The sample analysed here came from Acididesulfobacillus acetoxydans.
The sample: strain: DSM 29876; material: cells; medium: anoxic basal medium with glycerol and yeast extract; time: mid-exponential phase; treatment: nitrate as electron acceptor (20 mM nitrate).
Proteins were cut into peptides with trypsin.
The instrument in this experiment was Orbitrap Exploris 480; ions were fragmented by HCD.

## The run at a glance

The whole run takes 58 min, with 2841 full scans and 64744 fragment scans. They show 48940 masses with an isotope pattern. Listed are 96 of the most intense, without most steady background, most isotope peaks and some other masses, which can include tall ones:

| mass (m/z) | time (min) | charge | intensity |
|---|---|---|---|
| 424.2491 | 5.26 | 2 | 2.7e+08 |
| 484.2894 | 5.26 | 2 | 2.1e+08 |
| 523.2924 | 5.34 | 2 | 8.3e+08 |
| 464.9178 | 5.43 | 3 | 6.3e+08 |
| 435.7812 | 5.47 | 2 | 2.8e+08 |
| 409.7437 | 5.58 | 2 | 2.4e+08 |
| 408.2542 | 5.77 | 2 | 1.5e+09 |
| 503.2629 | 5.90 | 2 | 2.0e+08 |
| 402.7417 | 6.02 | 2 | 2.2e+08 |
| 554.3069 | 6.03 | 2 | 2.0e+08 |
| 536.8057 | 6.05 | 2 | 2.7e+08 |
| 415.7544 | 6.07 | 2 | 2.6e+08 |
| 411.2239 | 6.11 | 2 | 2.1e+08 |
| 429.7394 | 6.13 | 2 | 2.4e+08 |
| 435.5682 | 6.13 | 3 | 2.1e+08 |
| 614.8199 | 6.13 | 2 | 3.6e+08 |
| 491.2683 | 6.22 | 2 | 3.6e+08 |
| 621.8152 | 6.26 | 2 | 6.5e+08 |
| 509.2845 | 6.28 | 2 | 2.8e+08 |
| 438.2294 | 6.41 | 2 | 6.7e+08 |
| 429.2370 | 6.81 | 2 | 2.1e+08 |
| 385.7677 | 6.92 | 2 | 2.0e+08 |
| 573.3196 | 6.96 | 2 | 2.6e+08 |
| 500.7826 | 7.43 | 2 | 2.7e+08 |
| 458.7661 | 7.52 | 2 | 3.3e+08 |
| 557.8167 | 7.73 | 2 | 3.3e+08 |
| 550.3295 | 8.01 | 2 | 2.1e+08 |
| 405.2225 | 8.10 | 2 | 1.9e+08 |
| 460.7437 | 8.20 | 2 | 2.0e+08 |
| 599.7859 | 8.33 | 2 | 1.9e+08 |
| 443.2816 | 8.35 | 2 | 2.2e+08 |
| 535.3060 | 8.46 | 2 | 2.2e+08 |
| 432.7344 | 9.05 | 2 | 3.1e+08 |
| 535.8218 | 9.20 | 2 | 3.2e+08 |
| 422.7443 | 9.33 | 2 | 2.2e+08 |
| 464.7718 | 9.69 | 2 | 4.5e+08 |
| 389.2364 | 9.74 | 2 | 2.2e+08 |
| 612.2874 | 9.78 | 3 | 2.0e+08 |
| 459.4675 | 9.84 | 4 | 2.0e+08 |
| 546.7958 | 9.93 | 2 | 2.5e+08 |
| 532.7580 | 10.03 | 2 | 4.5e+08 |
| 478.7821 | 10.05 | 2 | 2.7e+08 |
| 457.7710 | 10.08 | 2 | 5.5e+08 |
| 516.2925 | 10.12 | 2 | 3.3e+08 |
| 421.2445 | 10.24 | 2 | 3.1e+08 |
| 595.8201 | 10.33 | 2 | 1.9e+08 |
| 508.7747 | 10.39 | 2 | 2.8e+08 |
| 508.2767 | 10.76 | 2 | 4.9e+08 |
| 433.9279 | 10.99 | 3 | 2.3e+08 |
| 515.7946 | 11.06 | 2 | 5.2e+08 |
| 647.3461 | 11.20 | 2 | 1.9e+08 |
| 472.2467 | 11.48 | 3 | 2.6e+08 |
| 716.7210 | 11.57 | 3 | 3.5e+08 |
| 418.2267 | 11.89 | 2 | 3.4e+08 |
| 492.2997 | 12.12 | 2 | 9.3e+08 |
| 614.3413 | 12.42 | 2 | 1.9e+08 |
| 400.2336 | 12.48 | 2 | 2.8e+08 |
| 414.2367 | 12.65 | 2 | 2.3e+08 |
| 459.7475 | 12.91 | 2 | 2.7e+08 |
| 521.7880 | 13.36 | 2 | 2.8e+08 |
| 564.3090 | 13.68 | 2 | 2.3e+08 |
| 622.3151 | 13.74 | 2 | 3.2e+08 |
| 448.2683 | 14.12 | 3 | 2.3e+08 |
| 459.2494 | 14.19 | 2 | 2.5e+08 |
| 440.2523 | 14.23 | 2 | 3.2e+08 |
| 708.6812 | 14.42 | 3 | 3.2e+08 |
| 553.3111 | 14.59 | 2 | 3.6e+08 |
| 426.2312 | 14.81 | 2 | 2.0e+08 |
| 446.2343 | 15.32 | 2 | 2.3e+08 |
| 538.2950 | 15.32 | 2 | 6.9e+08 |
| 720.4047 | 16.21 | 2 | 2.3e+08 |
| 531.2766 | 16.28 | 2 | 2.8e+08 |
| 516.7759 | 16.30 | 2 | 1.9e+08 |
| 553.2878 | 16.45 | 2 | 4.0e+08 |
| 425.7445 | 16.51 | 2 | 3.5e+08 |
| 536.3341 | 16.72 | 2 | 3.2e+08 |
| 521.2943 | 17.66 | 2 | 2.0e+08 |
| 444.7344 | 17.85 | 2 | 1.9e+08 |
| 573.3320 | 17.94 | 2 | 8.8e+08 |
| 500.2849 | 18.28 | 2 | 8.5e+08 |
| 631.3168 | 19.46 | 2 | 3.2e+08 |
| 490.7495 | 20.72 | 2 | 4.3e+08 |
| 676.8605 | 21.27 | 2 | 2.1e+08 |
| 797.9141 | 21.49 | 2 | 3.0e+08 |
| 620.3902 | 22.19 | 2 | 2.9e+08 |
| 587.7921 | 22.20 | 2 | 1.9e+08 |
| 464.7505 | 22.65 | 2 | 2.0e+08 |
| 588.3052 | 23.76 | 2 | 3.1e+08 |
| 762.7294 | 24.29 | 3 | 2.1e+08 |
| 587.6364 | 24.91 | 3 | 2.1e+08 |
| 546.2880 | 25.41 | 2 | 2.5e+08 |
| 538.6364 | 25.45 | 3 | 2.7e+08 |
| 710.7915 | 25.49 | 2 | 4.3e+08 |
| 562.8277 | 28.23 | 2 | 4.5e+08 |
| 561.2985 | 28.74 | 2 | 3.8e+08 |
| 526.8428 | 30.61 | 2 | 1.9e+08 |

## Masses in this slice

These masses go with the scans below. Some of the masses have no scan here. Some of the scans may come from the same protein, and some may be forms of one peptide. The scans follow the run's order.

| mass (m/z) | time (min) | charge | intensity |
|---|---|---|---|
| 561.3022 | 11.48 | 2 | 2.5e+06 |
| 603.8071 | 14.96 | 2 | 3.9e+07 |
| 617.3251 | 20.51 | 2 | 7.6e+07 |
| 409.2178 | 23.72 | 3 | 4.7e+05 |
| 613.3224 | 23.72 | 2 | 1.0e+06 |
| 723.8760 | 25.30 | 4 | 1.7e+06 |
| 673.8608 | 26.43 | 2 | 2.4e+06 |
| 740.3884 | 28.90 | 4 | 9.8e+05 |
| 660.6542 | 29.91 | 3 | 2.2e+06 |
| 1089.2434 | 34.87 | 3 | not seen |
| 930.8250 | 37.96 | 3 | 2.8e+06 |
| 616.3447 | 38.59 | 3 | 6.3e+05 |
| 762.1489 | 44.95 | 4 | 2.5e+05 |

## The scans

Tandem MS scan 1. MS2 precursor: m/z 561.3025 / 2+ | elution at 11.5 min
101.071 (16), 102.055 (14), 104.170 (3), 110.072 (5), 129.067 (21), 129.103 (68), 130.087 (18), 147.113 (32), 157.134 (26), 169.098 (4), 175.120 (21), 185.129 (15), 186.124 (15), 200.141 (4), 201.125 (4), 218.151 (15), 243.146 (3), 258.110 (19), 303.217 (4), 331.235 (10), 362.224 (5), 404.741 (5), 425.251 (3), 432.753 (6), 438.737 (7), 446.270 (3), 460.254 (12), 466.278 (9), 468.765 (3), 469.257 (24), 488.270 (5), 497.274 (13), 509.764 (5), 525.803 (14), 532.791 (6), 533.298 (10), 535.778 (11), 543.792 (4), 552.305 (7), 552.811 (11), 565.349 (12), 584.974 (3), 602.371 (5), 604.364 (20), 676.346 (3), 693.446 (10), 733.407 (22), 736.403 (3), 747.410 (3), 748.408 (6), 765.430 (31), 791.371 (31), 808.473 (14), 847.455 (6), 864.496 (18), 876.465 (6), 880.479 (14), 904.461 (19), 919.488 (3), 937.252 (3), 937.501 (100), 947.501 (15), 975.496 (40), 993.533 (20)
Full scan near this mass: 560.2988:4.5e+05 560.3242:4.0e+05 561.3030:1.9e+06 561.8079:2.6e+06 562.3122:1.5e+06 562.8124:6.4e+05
Candidates, best first:
1. GAEVYRDLAK (0.99)
Marked peaks: 147.113 [y1+], 218.151 [y2+], 331.235 [y3+], 602.371 [y5+], 765.430 [y6+], 864.496 [y7+], 432.753 [y7++], 993.533 [y8+], 497.274 [y8++], 532.791 [y9++], 129.067 [b2+], 258.110 [b3+], 676.346 [b6+], 791.371 [b7+], 904.461 [b8+], 975.496 [b9+], 129.103 [y1-H2O+], 130.087 [y1-NH3+], 200.141 [y2-H2O+], 201.125 [y2-NH3+], 748.408 [y6-NH3+], 488.270 [y8-H2O++], 101.071 [a2+], 876.465 [a8+], 947.501 [a9+], 102.055 [immonium E]
Probable second peptide in the scan: GKGFEGMIKR (2+, m/z 561.81): 175.120 [y1+], 186.124 [b2+], 243.146 [b3+], 303.217 [y2+], 604.364 [y5+], 733.407 [y6+], 880.479 [y7+], 937.501 [y8+]

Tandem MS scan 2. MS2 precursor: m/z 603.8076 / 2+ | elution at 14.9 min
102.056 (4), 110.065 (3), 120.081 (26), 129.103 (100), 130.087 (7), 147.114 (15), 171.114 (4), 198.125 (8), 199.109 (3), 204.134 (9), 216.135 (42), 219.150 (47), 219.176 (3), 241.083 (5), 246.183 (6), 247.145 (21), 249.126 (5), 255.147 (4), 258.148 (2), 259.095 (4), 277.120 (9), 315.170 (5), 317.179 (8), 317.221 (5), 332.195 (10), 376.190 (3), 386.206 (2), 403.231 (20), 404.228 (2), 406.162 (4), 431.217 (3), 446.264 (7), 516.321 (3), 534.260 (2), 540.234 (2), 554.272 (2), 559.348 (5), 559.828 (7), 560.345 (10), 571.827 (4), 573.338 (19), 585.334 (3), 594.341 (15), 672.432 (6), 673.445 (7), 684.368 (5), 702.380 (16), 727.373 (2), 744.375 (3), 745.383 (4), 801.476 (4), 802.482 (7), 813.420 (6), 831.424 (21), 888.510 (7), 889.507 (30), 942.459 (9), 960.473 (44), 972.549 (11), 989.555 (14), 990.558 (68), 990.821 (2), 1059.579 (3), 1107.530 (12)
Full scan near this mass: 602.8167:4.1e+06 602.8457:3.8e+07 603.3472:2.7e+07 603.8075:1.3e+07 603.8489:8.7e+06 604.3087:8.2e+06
Candidates, best first:
1. VFEEEGIAQGK (0.99)
Marked peaks: 147.114 [y1+], 204.134 [y2+], 332.195 [y3+], 403.231 [y4+], 516.321 [y5+], 573.338 [y6+], 702.380 [y7+], 831.424 [y8+], 960.473 [y9+], 1107.530 [y10+], 554.272 [y10++], 247.145 [b2+], 376.190 [b3+], 129.103 [y1-H2O+], 130.087 [y1-NH3+], 315.170 [y3-NH3+], 386.206 [y4-NH3+], 684.368 [y7-H2O+], 813.420 [y8-H2O+], 942.459 [y9-H2O+], 219.150 [a2+], 171.114 [int(GI)], 241.083 [int(EE-H2O)], 249.126 [int(FE-CO)], 259.095 [int(EE)], 277.120 [int(FE)], 406.162 [int(FEE)], 102.056 [immonium E], 120.081 [immonium F]
Probable second peptide in the scan: SKTSEIIEAVK (2+, m/z 602.85): 216.135 [b2+], 246.183 [y2+], 317.221 [y3+], 446.264 [y4+], 559.348 [y5+], 672.432 [y6+], 801.476 [y7+], 888.510 [y8+], 989.555 [y9+]

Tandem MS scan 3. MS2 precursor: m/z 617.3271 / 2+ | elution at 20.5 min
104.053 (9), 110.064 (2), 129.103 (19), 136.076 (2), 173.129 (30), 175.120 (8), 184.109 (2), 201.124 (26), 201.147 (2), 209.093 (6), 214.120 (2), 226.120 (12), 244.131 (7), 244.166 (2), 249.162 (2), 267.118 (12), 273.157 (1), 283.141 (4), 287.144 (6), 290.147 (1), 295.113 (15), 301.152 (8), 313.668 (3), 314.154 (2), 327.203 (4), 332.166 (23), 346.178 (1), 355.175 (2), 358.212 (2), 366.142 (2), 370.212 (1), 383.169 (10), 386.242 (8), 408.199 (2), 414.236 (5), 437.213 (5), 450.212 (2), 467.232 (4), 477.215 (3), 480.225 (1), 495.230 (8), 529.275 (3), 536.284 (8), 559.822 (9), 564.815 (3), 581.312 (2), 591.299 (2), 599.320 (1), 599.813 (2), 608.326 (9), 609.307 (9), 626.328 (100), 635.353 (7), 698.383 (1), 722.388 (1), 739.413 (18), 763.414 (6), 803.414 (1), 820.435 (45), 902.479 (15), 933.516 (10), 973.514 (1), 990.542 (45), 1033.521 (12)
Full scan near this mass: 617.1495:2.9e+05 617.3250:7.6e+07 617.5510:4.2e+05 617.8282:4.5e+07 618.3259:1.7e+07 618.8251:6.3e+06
Candidates, best first:
1. SIMYIPGNNPK (0.90)
Marked peaks: 244.166 [y2+], 358.212 [y3+], 529.275 [y5+], 626.328 [y6+], 313.668 [y6++], 739.413 [y7+], 370.212 [y7++], 902.479 [y8+], 1033.521 [y9+], 201.124 [b2+], 332.166 [b3+], 495.230 [b4+], 129.103 [y1-H2O+], 609.307 [y6-NH3+], 722.388 [y7-NH3+], 314.154 [b3-H2O+], 477.215 [b4-H2O+], 173.129 [a2+], 467.232 [a4+], 267.118 [int(MY-CO)], 295.113 [int(MY)], 383.169 [int(PGNN)], 408.199 [int(IMY)], 480.225 [int(PGNNP)], 104.053 [immonium M], 136.076 [immonium Y]
Probable second peptide in the scan: DKGIGQVVFDR (2+, m/z 617.33): 175.120 [y1+], 244.131 [b2+], 290.147 [y2+], 301.152 [b3+], 414.236 [b4+], 437.213 [y3+], 536.284 [y4+], 599.320 [b6+], 635.353 [y5+], 698.383 [b7+], 763.414 [y6+], 820.435 [y7+], 933.516 [y8+], 990.542 [y9+]

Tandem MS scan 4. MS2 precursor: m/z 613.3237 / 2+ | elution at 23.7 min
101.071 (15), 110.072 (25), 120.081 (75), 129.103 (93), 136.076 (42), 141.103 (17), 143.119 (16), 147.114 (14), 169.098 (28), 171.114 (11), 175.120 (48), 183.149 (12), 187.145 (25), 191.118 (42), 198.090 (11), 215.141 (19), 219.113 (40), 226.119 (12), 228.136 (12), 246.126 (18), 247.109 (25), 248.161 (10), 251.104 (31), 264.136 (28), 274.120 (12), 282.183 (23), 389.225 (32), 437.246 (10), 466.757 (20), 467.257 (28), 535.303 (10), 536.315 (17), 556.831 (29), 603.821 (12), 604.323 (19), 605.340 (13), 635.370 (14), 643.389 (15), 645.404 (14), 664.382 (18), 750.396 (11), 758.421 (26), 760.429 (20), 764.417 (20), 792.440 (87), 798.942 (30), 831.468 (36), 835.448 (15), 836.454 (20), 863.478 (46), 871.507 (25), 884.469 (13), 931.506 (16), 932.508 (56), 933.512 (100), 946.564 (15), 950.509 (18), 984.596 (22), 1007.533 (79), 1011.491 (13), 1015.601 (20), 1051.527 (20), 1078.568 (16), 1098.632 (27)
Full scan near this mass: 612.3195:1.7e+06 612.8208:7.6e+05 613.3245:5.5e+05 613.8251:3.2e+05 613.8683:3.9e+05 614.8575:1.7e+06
Candidates, best first:
1. FAGSAGAQVYVR (0.99)
Marked peaks: 175.120 [y1+], 536.315 [y4+], 664.382 [y5+], 792.440 [y7+], 863.478 [y8+], 950.509 [y9+], 1007.533 [y10+], 1078.568 [y11+], 219.113 [b2+], 1051.527 [b11+], 932.508 [y9-H2O+], 466.757 [y9-H2O++], 191.118 [a2+], 604.323 [precursor-H2O++], 101.071 [immonium Q], 120.081 [immonium F], 136.076 [immonium Y]
Probable second peptide in the scan: KNIIDLGLNAR (2+, m/z 613.87): 643.389 [y6+], 758.421 [y7+], 871.507 [y8+], 1098.632 [y10+]

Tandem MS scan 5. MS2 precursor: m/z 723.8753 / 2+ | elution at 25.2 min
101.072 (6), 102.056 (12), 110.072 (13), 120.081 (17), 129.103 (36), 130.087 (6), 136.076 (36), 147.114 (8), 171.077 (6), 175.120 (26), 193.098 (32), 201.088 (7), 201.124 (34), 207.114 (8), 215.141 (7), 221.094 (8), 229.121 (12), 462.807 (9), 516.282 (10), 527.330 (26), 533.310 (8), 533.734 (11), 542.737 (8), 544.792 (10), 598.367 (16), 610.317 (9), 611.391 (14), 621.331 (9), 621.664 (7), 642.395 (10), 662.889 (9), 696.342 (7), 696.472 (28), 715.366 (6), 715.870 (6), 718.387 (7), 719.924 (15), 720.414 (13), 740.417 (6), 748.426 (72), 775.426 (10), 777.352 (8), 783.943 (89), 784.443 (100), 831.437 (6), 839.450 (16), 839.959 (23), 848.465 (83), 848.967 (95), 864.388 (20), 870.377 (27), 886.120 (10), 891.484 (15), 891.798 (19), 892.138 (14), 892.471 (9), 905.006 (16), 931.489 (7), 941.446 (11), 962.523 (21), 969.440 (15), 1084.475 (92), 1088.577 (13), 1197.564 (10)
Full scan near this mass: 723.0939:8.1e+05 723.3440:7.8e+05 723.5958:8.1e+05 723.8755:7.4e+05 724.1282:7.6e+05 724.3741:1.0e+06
Candidates, best first: unidentified

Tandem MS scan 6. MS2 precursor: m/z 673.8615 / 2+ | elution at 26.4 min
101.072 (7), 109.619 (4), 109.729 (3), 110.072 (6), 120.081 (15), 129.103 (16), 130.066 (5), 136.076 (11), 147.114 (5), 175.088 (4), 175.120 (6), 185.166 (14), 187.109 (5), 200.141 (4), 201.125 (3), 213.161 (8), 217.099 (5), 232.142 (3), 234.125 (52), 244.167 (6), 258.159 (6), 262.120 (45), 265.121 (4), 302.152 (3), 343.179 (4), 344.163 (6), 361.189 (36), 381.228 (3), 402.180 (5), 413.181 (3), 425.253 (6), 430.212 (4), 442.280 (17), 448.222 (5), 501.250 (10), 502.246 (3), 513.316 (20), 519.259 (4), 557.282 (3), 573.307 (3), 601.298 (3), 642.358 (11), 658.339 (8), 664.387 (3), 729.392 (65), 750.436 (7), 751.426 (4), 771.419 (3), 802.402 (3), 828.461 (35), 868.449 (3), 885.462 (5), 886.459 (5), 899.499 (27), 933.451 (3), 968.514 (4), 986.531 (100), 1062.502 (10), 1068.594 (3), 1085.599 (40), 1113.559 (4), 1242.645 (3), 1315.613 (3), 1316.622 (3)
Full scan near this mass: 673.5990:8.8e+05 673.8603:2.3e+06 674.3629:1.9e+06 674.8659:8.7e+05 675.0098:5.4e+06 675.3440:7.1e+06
Candidates, best first:
1. NFVSAVSEAPLGR (0.99)
Marked peaks: 175.120 [y1+], 232.142 [y2+], 442.280 [y4+], 513.316 [y5+], 642.358 [y6+], 729.392 [y7+], 828.461 [y8+], 899.499 [y9+], 986.531 [y10+], 1085.599 [y11+], 262.120 [b2+], 361.189 [b3+], 448.222 [b4+], 519.259 [b5+], 425.253 [y4-NH3+], 968.514 [y10-H2O+], 343.179 [b3-H2O+], 344.163 [b3-NH3+], 430.212 [b4-H2O+], 501.250 [b5-H2O+], 601.298 [b6-NH3+], 234.125 [a2+], 187.109 [int(VS)], 120.081 [immonium F]
Probable second peptide in the scan: IVVM(+15.99)KDGFIQQVDSPMNLYNHPK (4+, m/z 673.09): 147.114 [y1+], 213.161 [b2+], 244.167 [y2+], 381.228 [y3+], 658.339 [y5+], 771.419 [y6+], 885.462 [y7+], 1113.559 [y9+], 1315.613 [y11+]

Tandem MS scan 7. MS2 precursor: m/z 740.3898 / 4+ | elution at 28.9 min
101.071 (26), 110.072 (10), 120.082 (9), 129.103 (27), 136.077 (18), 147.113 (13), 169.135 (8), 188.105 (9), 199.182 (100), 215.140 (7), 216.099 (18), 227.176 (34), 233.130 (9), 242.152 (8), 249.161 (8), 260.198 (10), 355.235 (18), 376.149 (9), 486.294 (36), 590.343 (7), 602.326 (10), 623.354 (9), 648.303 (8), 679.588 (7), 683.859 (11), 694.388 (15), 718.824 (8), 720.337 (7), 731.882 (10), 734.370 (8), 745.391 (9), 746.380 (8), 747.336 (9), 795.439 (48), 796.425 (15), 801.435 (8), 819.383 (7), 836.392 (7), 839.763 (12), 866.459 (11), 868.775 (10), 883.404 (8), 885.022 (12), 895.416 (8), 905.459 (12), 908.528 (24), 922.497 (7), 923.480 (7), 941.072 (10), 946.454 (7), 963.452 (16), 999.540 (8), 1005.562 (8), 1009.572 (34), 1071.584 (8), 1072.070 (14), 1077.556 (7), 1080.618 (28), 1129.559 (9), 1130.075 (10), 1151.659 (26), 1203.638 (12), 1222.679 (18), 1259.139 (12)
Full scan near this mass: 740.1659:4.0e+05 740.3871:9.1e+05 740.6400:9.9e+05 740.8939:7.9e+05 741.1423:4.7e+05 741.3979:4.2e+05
Candidates, best first:
1. IIQSPYDGTSDKAFNVAAATITAHPEIK (0.99)
Marked peaks: 147.113 [y1+], 260.198 [y2+], 486.294 [y4+], 623.354 [y5+], 694.388 [y6+], 795.439 [y7+], 908.528 [y8+], 1009.572 [y9+], 1080.618 [y10+], 1222.679 [y12+], 1259.139 [y24++], 839.763 [y24+++], 868.775 [y25+++], 227.176 [b2+], 355.235 [b3+], 129.103 [y1-H2O+], 199.182 [a2+], 188.105 [int(QS-CO)], 215.140 [int(TI)], 216.099 [int(QS)], 242.152 [int(IQ)], 376.149 [int(PYD)], 101.071 [immonium Q], 110.072 [immonium H], 120.082 [immonium F], 136.077 [immonium Y]

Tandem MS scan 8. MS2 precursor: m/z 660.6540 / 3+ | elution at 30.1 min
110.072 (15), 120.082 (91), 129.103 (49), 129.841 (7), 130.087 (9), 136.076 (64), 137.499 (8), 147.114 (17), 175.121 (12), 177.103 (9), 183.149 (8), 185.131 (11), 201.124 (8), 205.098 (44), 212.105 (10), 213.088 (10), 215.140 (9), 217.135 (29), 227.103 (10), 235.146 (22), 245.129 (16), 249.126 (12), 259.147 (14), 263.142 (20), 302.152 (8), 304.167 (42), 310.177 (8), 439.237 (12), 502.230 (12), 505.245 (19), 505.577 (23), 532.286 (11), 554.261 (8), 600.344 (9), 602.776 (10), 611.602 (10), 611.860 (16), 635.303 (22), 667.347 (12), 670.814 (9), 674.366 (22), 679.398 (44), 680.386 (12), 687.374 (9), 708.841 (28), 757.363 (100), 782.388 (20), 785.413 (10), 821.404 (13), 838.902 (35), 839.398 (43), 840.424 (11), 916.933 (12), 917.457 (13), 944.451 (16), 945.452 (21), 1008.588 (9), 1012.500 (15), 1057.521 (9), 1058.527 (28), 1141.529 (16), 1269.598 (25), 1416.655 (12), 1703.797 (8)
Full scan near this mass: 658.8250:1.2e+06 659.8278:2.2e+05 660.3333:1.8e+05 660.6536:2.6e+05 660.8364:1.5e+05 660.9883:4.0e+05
Candidates, best first:
1. FGVYPFGAEMVDRSNYK (0.99)
Marked peaks: 147.114 [y1+], 310.177 [y2+], 667.347 [y5+], 782.388 [y6+], 1012.500 [y8+], 1141.529 [y9+], 1269.598 [y11+], 635.303 [y11++], 1416.655 [y12+], 708.841 [y12++], 757.363 [y13++], 838.902 [y14++], 916.933 [y16++], 205.098 [b2+], 304.167 [b3+], 839.398 [b8+], 129.103 [y1-H2O+], 130.087 [y1-NH3+], 821.404 [b8-H2O+], 177.103 [a2+], 217.135 [int(PF-CO)], 235.146 [int(VY-CO)], 245.129 [int(PF)], 263.142 [int(VY)], 302.152 [int(PFG)], 502.230 [int(PFGAE)], 120.082 [immonium F], 136.076 [immonium Y]

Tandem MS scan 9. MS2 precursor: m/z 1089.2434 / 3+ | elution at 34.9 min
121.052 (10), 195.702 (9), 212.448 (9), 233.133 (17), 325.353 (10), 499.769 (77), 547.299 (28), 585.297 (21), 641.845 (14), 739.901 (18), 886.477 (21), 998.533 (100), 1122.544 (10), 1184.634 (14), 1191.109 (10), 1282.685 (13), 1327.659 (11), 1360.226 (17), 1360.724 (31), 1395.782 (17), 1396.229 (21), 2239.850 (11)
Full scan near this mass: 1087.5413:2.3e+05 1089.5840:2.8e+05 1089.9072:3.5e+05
Candidates, best first:
1. M(+15.99)ISKAPEIPADIITLDLEDSVPPAEKETAR (0.60)
Marked peaks: 998.533 [y9+], 499.769 [y9++], 1184.634 [y11+], 1360.226 [y25++], 547.299 [b5+], 886.477 [b8+], 585.297 [b11++], 1282.685 [b12+], 641.845 [b12++], 1395.782 [b13+], 739.901 [b14-H2O++], 233.133 [a2+], 1360.724 [y25++ M+1]

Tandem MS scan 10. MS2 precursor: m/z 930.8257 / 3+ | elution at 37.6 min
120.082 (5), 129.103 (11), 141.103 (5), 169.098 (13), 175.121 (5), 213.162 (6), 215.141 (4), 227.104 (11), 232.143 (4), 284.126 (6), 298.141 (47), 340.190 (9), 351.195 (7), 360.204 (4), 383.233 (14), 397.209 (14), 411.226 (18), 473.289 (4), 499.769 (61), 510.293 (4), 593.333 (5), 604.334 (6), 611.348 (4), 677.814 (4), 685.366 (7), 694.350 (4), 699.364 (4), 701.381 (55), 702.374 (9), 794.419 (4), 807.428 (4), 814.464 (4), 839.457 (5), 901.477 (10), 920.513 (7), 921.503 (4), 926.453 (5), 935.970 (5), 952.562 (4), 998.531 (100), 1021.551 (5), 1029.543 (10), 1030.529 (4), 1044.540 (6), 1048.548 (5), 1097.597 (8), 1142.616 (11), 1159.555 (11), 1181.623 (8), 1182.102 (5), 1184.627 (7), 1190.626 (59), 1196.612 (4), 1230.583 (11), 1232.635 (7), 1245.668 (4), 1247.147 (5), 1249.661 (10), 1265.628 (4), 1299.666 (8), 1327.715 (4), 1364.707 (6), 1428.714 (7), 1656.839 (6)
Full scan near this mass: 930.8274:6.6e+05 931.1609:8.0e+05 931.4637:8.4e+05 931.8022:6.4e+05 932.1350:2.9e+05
Candidates, best first:
1. APEIPADIITLDLEDSVPPAEKETAR (0.99)
Marked peaks: 175.121 [y1+], 604.334 [y5+], 901.477 [y8+], 998.531 [y9+], 499.769 [y9++], 1097.597 [y10+], 1184.627 [y11+], 1299.666 [y12+], 1428.714 [y13+], 1656.839 [y15+], 935.970 [y17++], 1190.626 [y22++], 1247.147 [y23++], 169.098 [b2+], 298.141 [b3+], 411.226 [b4+], 694.350 [b7+], 807.428 [b8+], 920.513 [b9+], 1021.551 [b10+], 1249.661 [b12+], 1181.623 [y22-H2O++], 1182.102 [y22-NH3++], 141.103 [a2+], 383.233 [a4+], 215.141 [int(IT)], 227.104 [int(PE)], 284.126 [int(PAD)], 340.190 [int(PEI)], 397.209 [int(IPAD)], 510.293 [int(PADII)]
Probable second peptide in the scan: AKIEGWGSTVIGQSFADDDIPMIQGR (3+, m/z 931.13): 232.143 [y2+], 473.289 [y4+], 685.366 [b6+], 701.381 [y6+], 814.464 [y7+], 1029.543 [b10+], 1230.583 [y11+]

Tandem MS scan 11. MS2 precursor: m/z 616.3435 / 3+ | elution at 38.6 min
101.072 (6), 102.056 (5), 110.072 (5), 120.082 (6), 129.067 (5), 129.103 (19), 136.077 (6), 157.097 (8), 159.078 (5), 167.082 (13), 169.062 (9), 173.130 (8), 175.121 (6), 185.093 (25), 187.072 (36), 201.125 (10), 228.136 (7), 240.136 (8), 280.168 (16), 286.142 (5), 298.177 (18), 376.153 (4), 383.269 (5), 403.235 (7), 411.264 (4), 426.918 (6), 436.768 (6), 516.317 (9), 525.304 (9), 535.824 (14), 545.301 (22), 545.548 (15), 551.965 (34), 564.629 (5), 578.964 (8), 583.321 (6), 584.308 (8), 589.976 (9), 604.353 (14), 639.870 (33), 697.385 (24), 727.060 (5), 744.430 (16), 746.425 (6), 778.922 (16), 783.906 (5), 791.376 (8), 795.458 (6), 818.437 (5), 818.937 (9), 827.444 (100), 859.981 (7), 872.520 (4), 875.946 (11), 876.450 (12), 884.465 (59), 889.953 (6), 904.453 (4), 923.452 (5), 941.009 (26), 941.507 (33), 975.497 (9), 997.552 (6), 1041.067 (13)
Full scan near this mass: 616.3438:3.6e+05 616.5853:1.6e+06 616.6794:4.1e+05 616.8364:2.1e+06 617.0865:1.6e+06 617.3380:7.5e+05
Compared with scan 1, the neutral mass is about 725.42 Da heavier. The peaks in common include that scan's b2+, b7+, b8+ and b9+. Moved by the same mass, divided by the ion's charge: scan 1's y1+ to 872.520 (y7+ here), y7++ to 795.458 (y13++ here), y8++ to 859.981 (y14++ here).
Candidates, best first:
1. GAEVYRDLAKEVLERV (0.90)
Marked peaks: 403.235 [y3+], 516.317 [y4+], 744.430 [y6+], 872.520 [y7+], 436.768 [y7++], 795.458 [y13++], 859.981 [y14++], 129.067 [b2+], 791.376 [b7+], 904.453 [b8+], 975.497 [b9+], 101.072 [a2+], 102.056 [immonium E], 136.077 [immonium Y]

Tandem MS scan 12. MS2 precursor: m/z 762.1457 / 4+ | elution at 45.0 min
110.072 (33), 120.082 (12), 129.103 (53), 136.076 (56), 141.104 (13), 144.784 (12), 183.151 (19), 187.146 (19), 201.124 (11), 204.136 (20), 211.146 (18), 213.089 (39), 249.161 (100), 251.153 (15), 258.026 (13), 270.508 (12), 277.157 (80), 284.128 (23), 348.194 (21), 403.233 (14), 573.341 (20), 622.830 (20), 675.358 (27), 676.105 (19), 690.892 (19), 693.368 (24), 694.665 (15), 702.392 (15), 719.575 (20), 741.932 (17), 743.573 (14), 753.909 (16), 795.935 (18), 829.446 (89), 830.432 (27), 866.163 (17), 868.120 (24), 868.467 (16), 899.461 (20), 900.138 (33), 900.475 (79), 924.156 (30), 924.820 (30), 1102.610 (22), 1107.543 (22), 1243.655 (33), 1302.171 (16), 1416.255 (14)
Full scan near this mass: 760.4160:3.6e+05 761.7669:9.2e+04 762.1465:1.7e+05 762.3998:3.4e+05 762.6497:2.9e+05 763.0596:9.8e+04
Against scan 2, the neutral mass is about 1838.95 Da heavier. Recurring here: scan 2's y2+, y4+, y6+, y7+ and y10+.
Candidates, best first:
1. LYAPDPADVEWAKGVVKVFEEEGIAQGK (0.90)
Marked peaks: 204.136 [y2+], 403.233 [y4+], 573.341 [y6+], 702.392 [y7+], 1107.543 [y10+], 1243.655 [y23++], 829.446 [y23+++], 900.138 [y25+++], 675.358 [y25++++], 277.157 [b2+], 348.194 [b3+], 129.103 [y1-H2O+], 249.161 [a2+], 284.128 [int(APD)], 120.082 [immonium F], 136.076 [immonium Y], 900.475 [y25+++ M+1]

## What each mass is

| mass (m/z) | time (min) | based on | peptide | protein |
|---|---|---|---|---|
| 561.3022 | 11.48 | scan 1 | GAEVYRDLAK | Sporulation initiation inhibitor protein Soj (A0A8S0WL41) |
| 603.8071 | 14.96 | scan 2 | VFEEEGIAQGK | Citrate lyase beta subunit-like (A0A8S0XZ75) |
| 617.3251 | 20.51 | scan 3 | SIMYIPGNNPK | Citrate lyase beta subunit-like (A0A8S0XZ75) |
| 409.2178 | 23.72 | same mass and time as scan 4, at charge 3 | FAGSAGAQVYVR | Citrate lyase beta subunit-like (A0A8S0XZ75) |
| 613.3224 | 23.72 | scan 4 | FAGSAGAQVYVR | Citrate lyase beta subunit-like (A0A8S0XZ75) |
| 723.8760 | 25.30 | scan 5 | unassigned | - |
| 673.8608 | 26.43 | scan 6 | NFVSAVSEAPLGR | Binding-protein-dependent transport system inner membrane component (A0A8S0XB19) |
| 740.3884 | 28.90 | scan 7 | IIQSPYDGTSDKAFNVAAATITAHPEIK | Periplasmic binding protein domain (A0A8S0WFV9) |
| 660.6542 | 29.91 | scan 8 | FGVYPFGAEMVDRSNYK | Periplasmic binding protein domain (A0A8S0WFV9) |
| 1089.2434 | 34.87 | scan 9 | M(+15.99)ISKAPEIPADIITLDLEDSVPPAEKETAR (uncertain) | Citrate lyase beta subunit-like (A0A8S0XZ75), if the peptide is right |
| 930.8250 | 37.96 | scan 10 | APEIPADIITLDLEDSVPPAEKETAR | Citrate lyase beta subunit-like (A0A8S0XZ75) |
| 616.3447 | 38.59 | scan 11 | GAEVYRDLAKEVLERV | Sporulation initiation inhibitor protein Soj (A0A8S0WL41) |
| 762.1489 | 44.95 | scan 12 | LYAPDPADVEWAKGVVKVFEEEGIAQGK | Citrate lyase beta subunit-like (A0A8S0XZ75) |

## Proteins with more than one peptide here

- Scans 1 and 11: 2 peptides of Sporulation initiation inhibitor protein Soj (DEACI_0443, A0A8S0WL41). These scans cover residues 238-253 of its 253 residues.
- Scans 2, 3, 4, 10 and 12: 5 peptides of Citrate lyase beta subunit-like (DEACI_2824, A0A8S0XZ75). These scans cover residues 6-16, 21-46, 55-66 and 233-260 of its 294 residues. Scan 9 may belong here too.
- Scans 7 and 8: 2 peptides of Periplasmic binding protein domain (DEACI_2058, A0A8S0WFV9). These scans cover residues 210-237 and 326-342 of its 350 residues.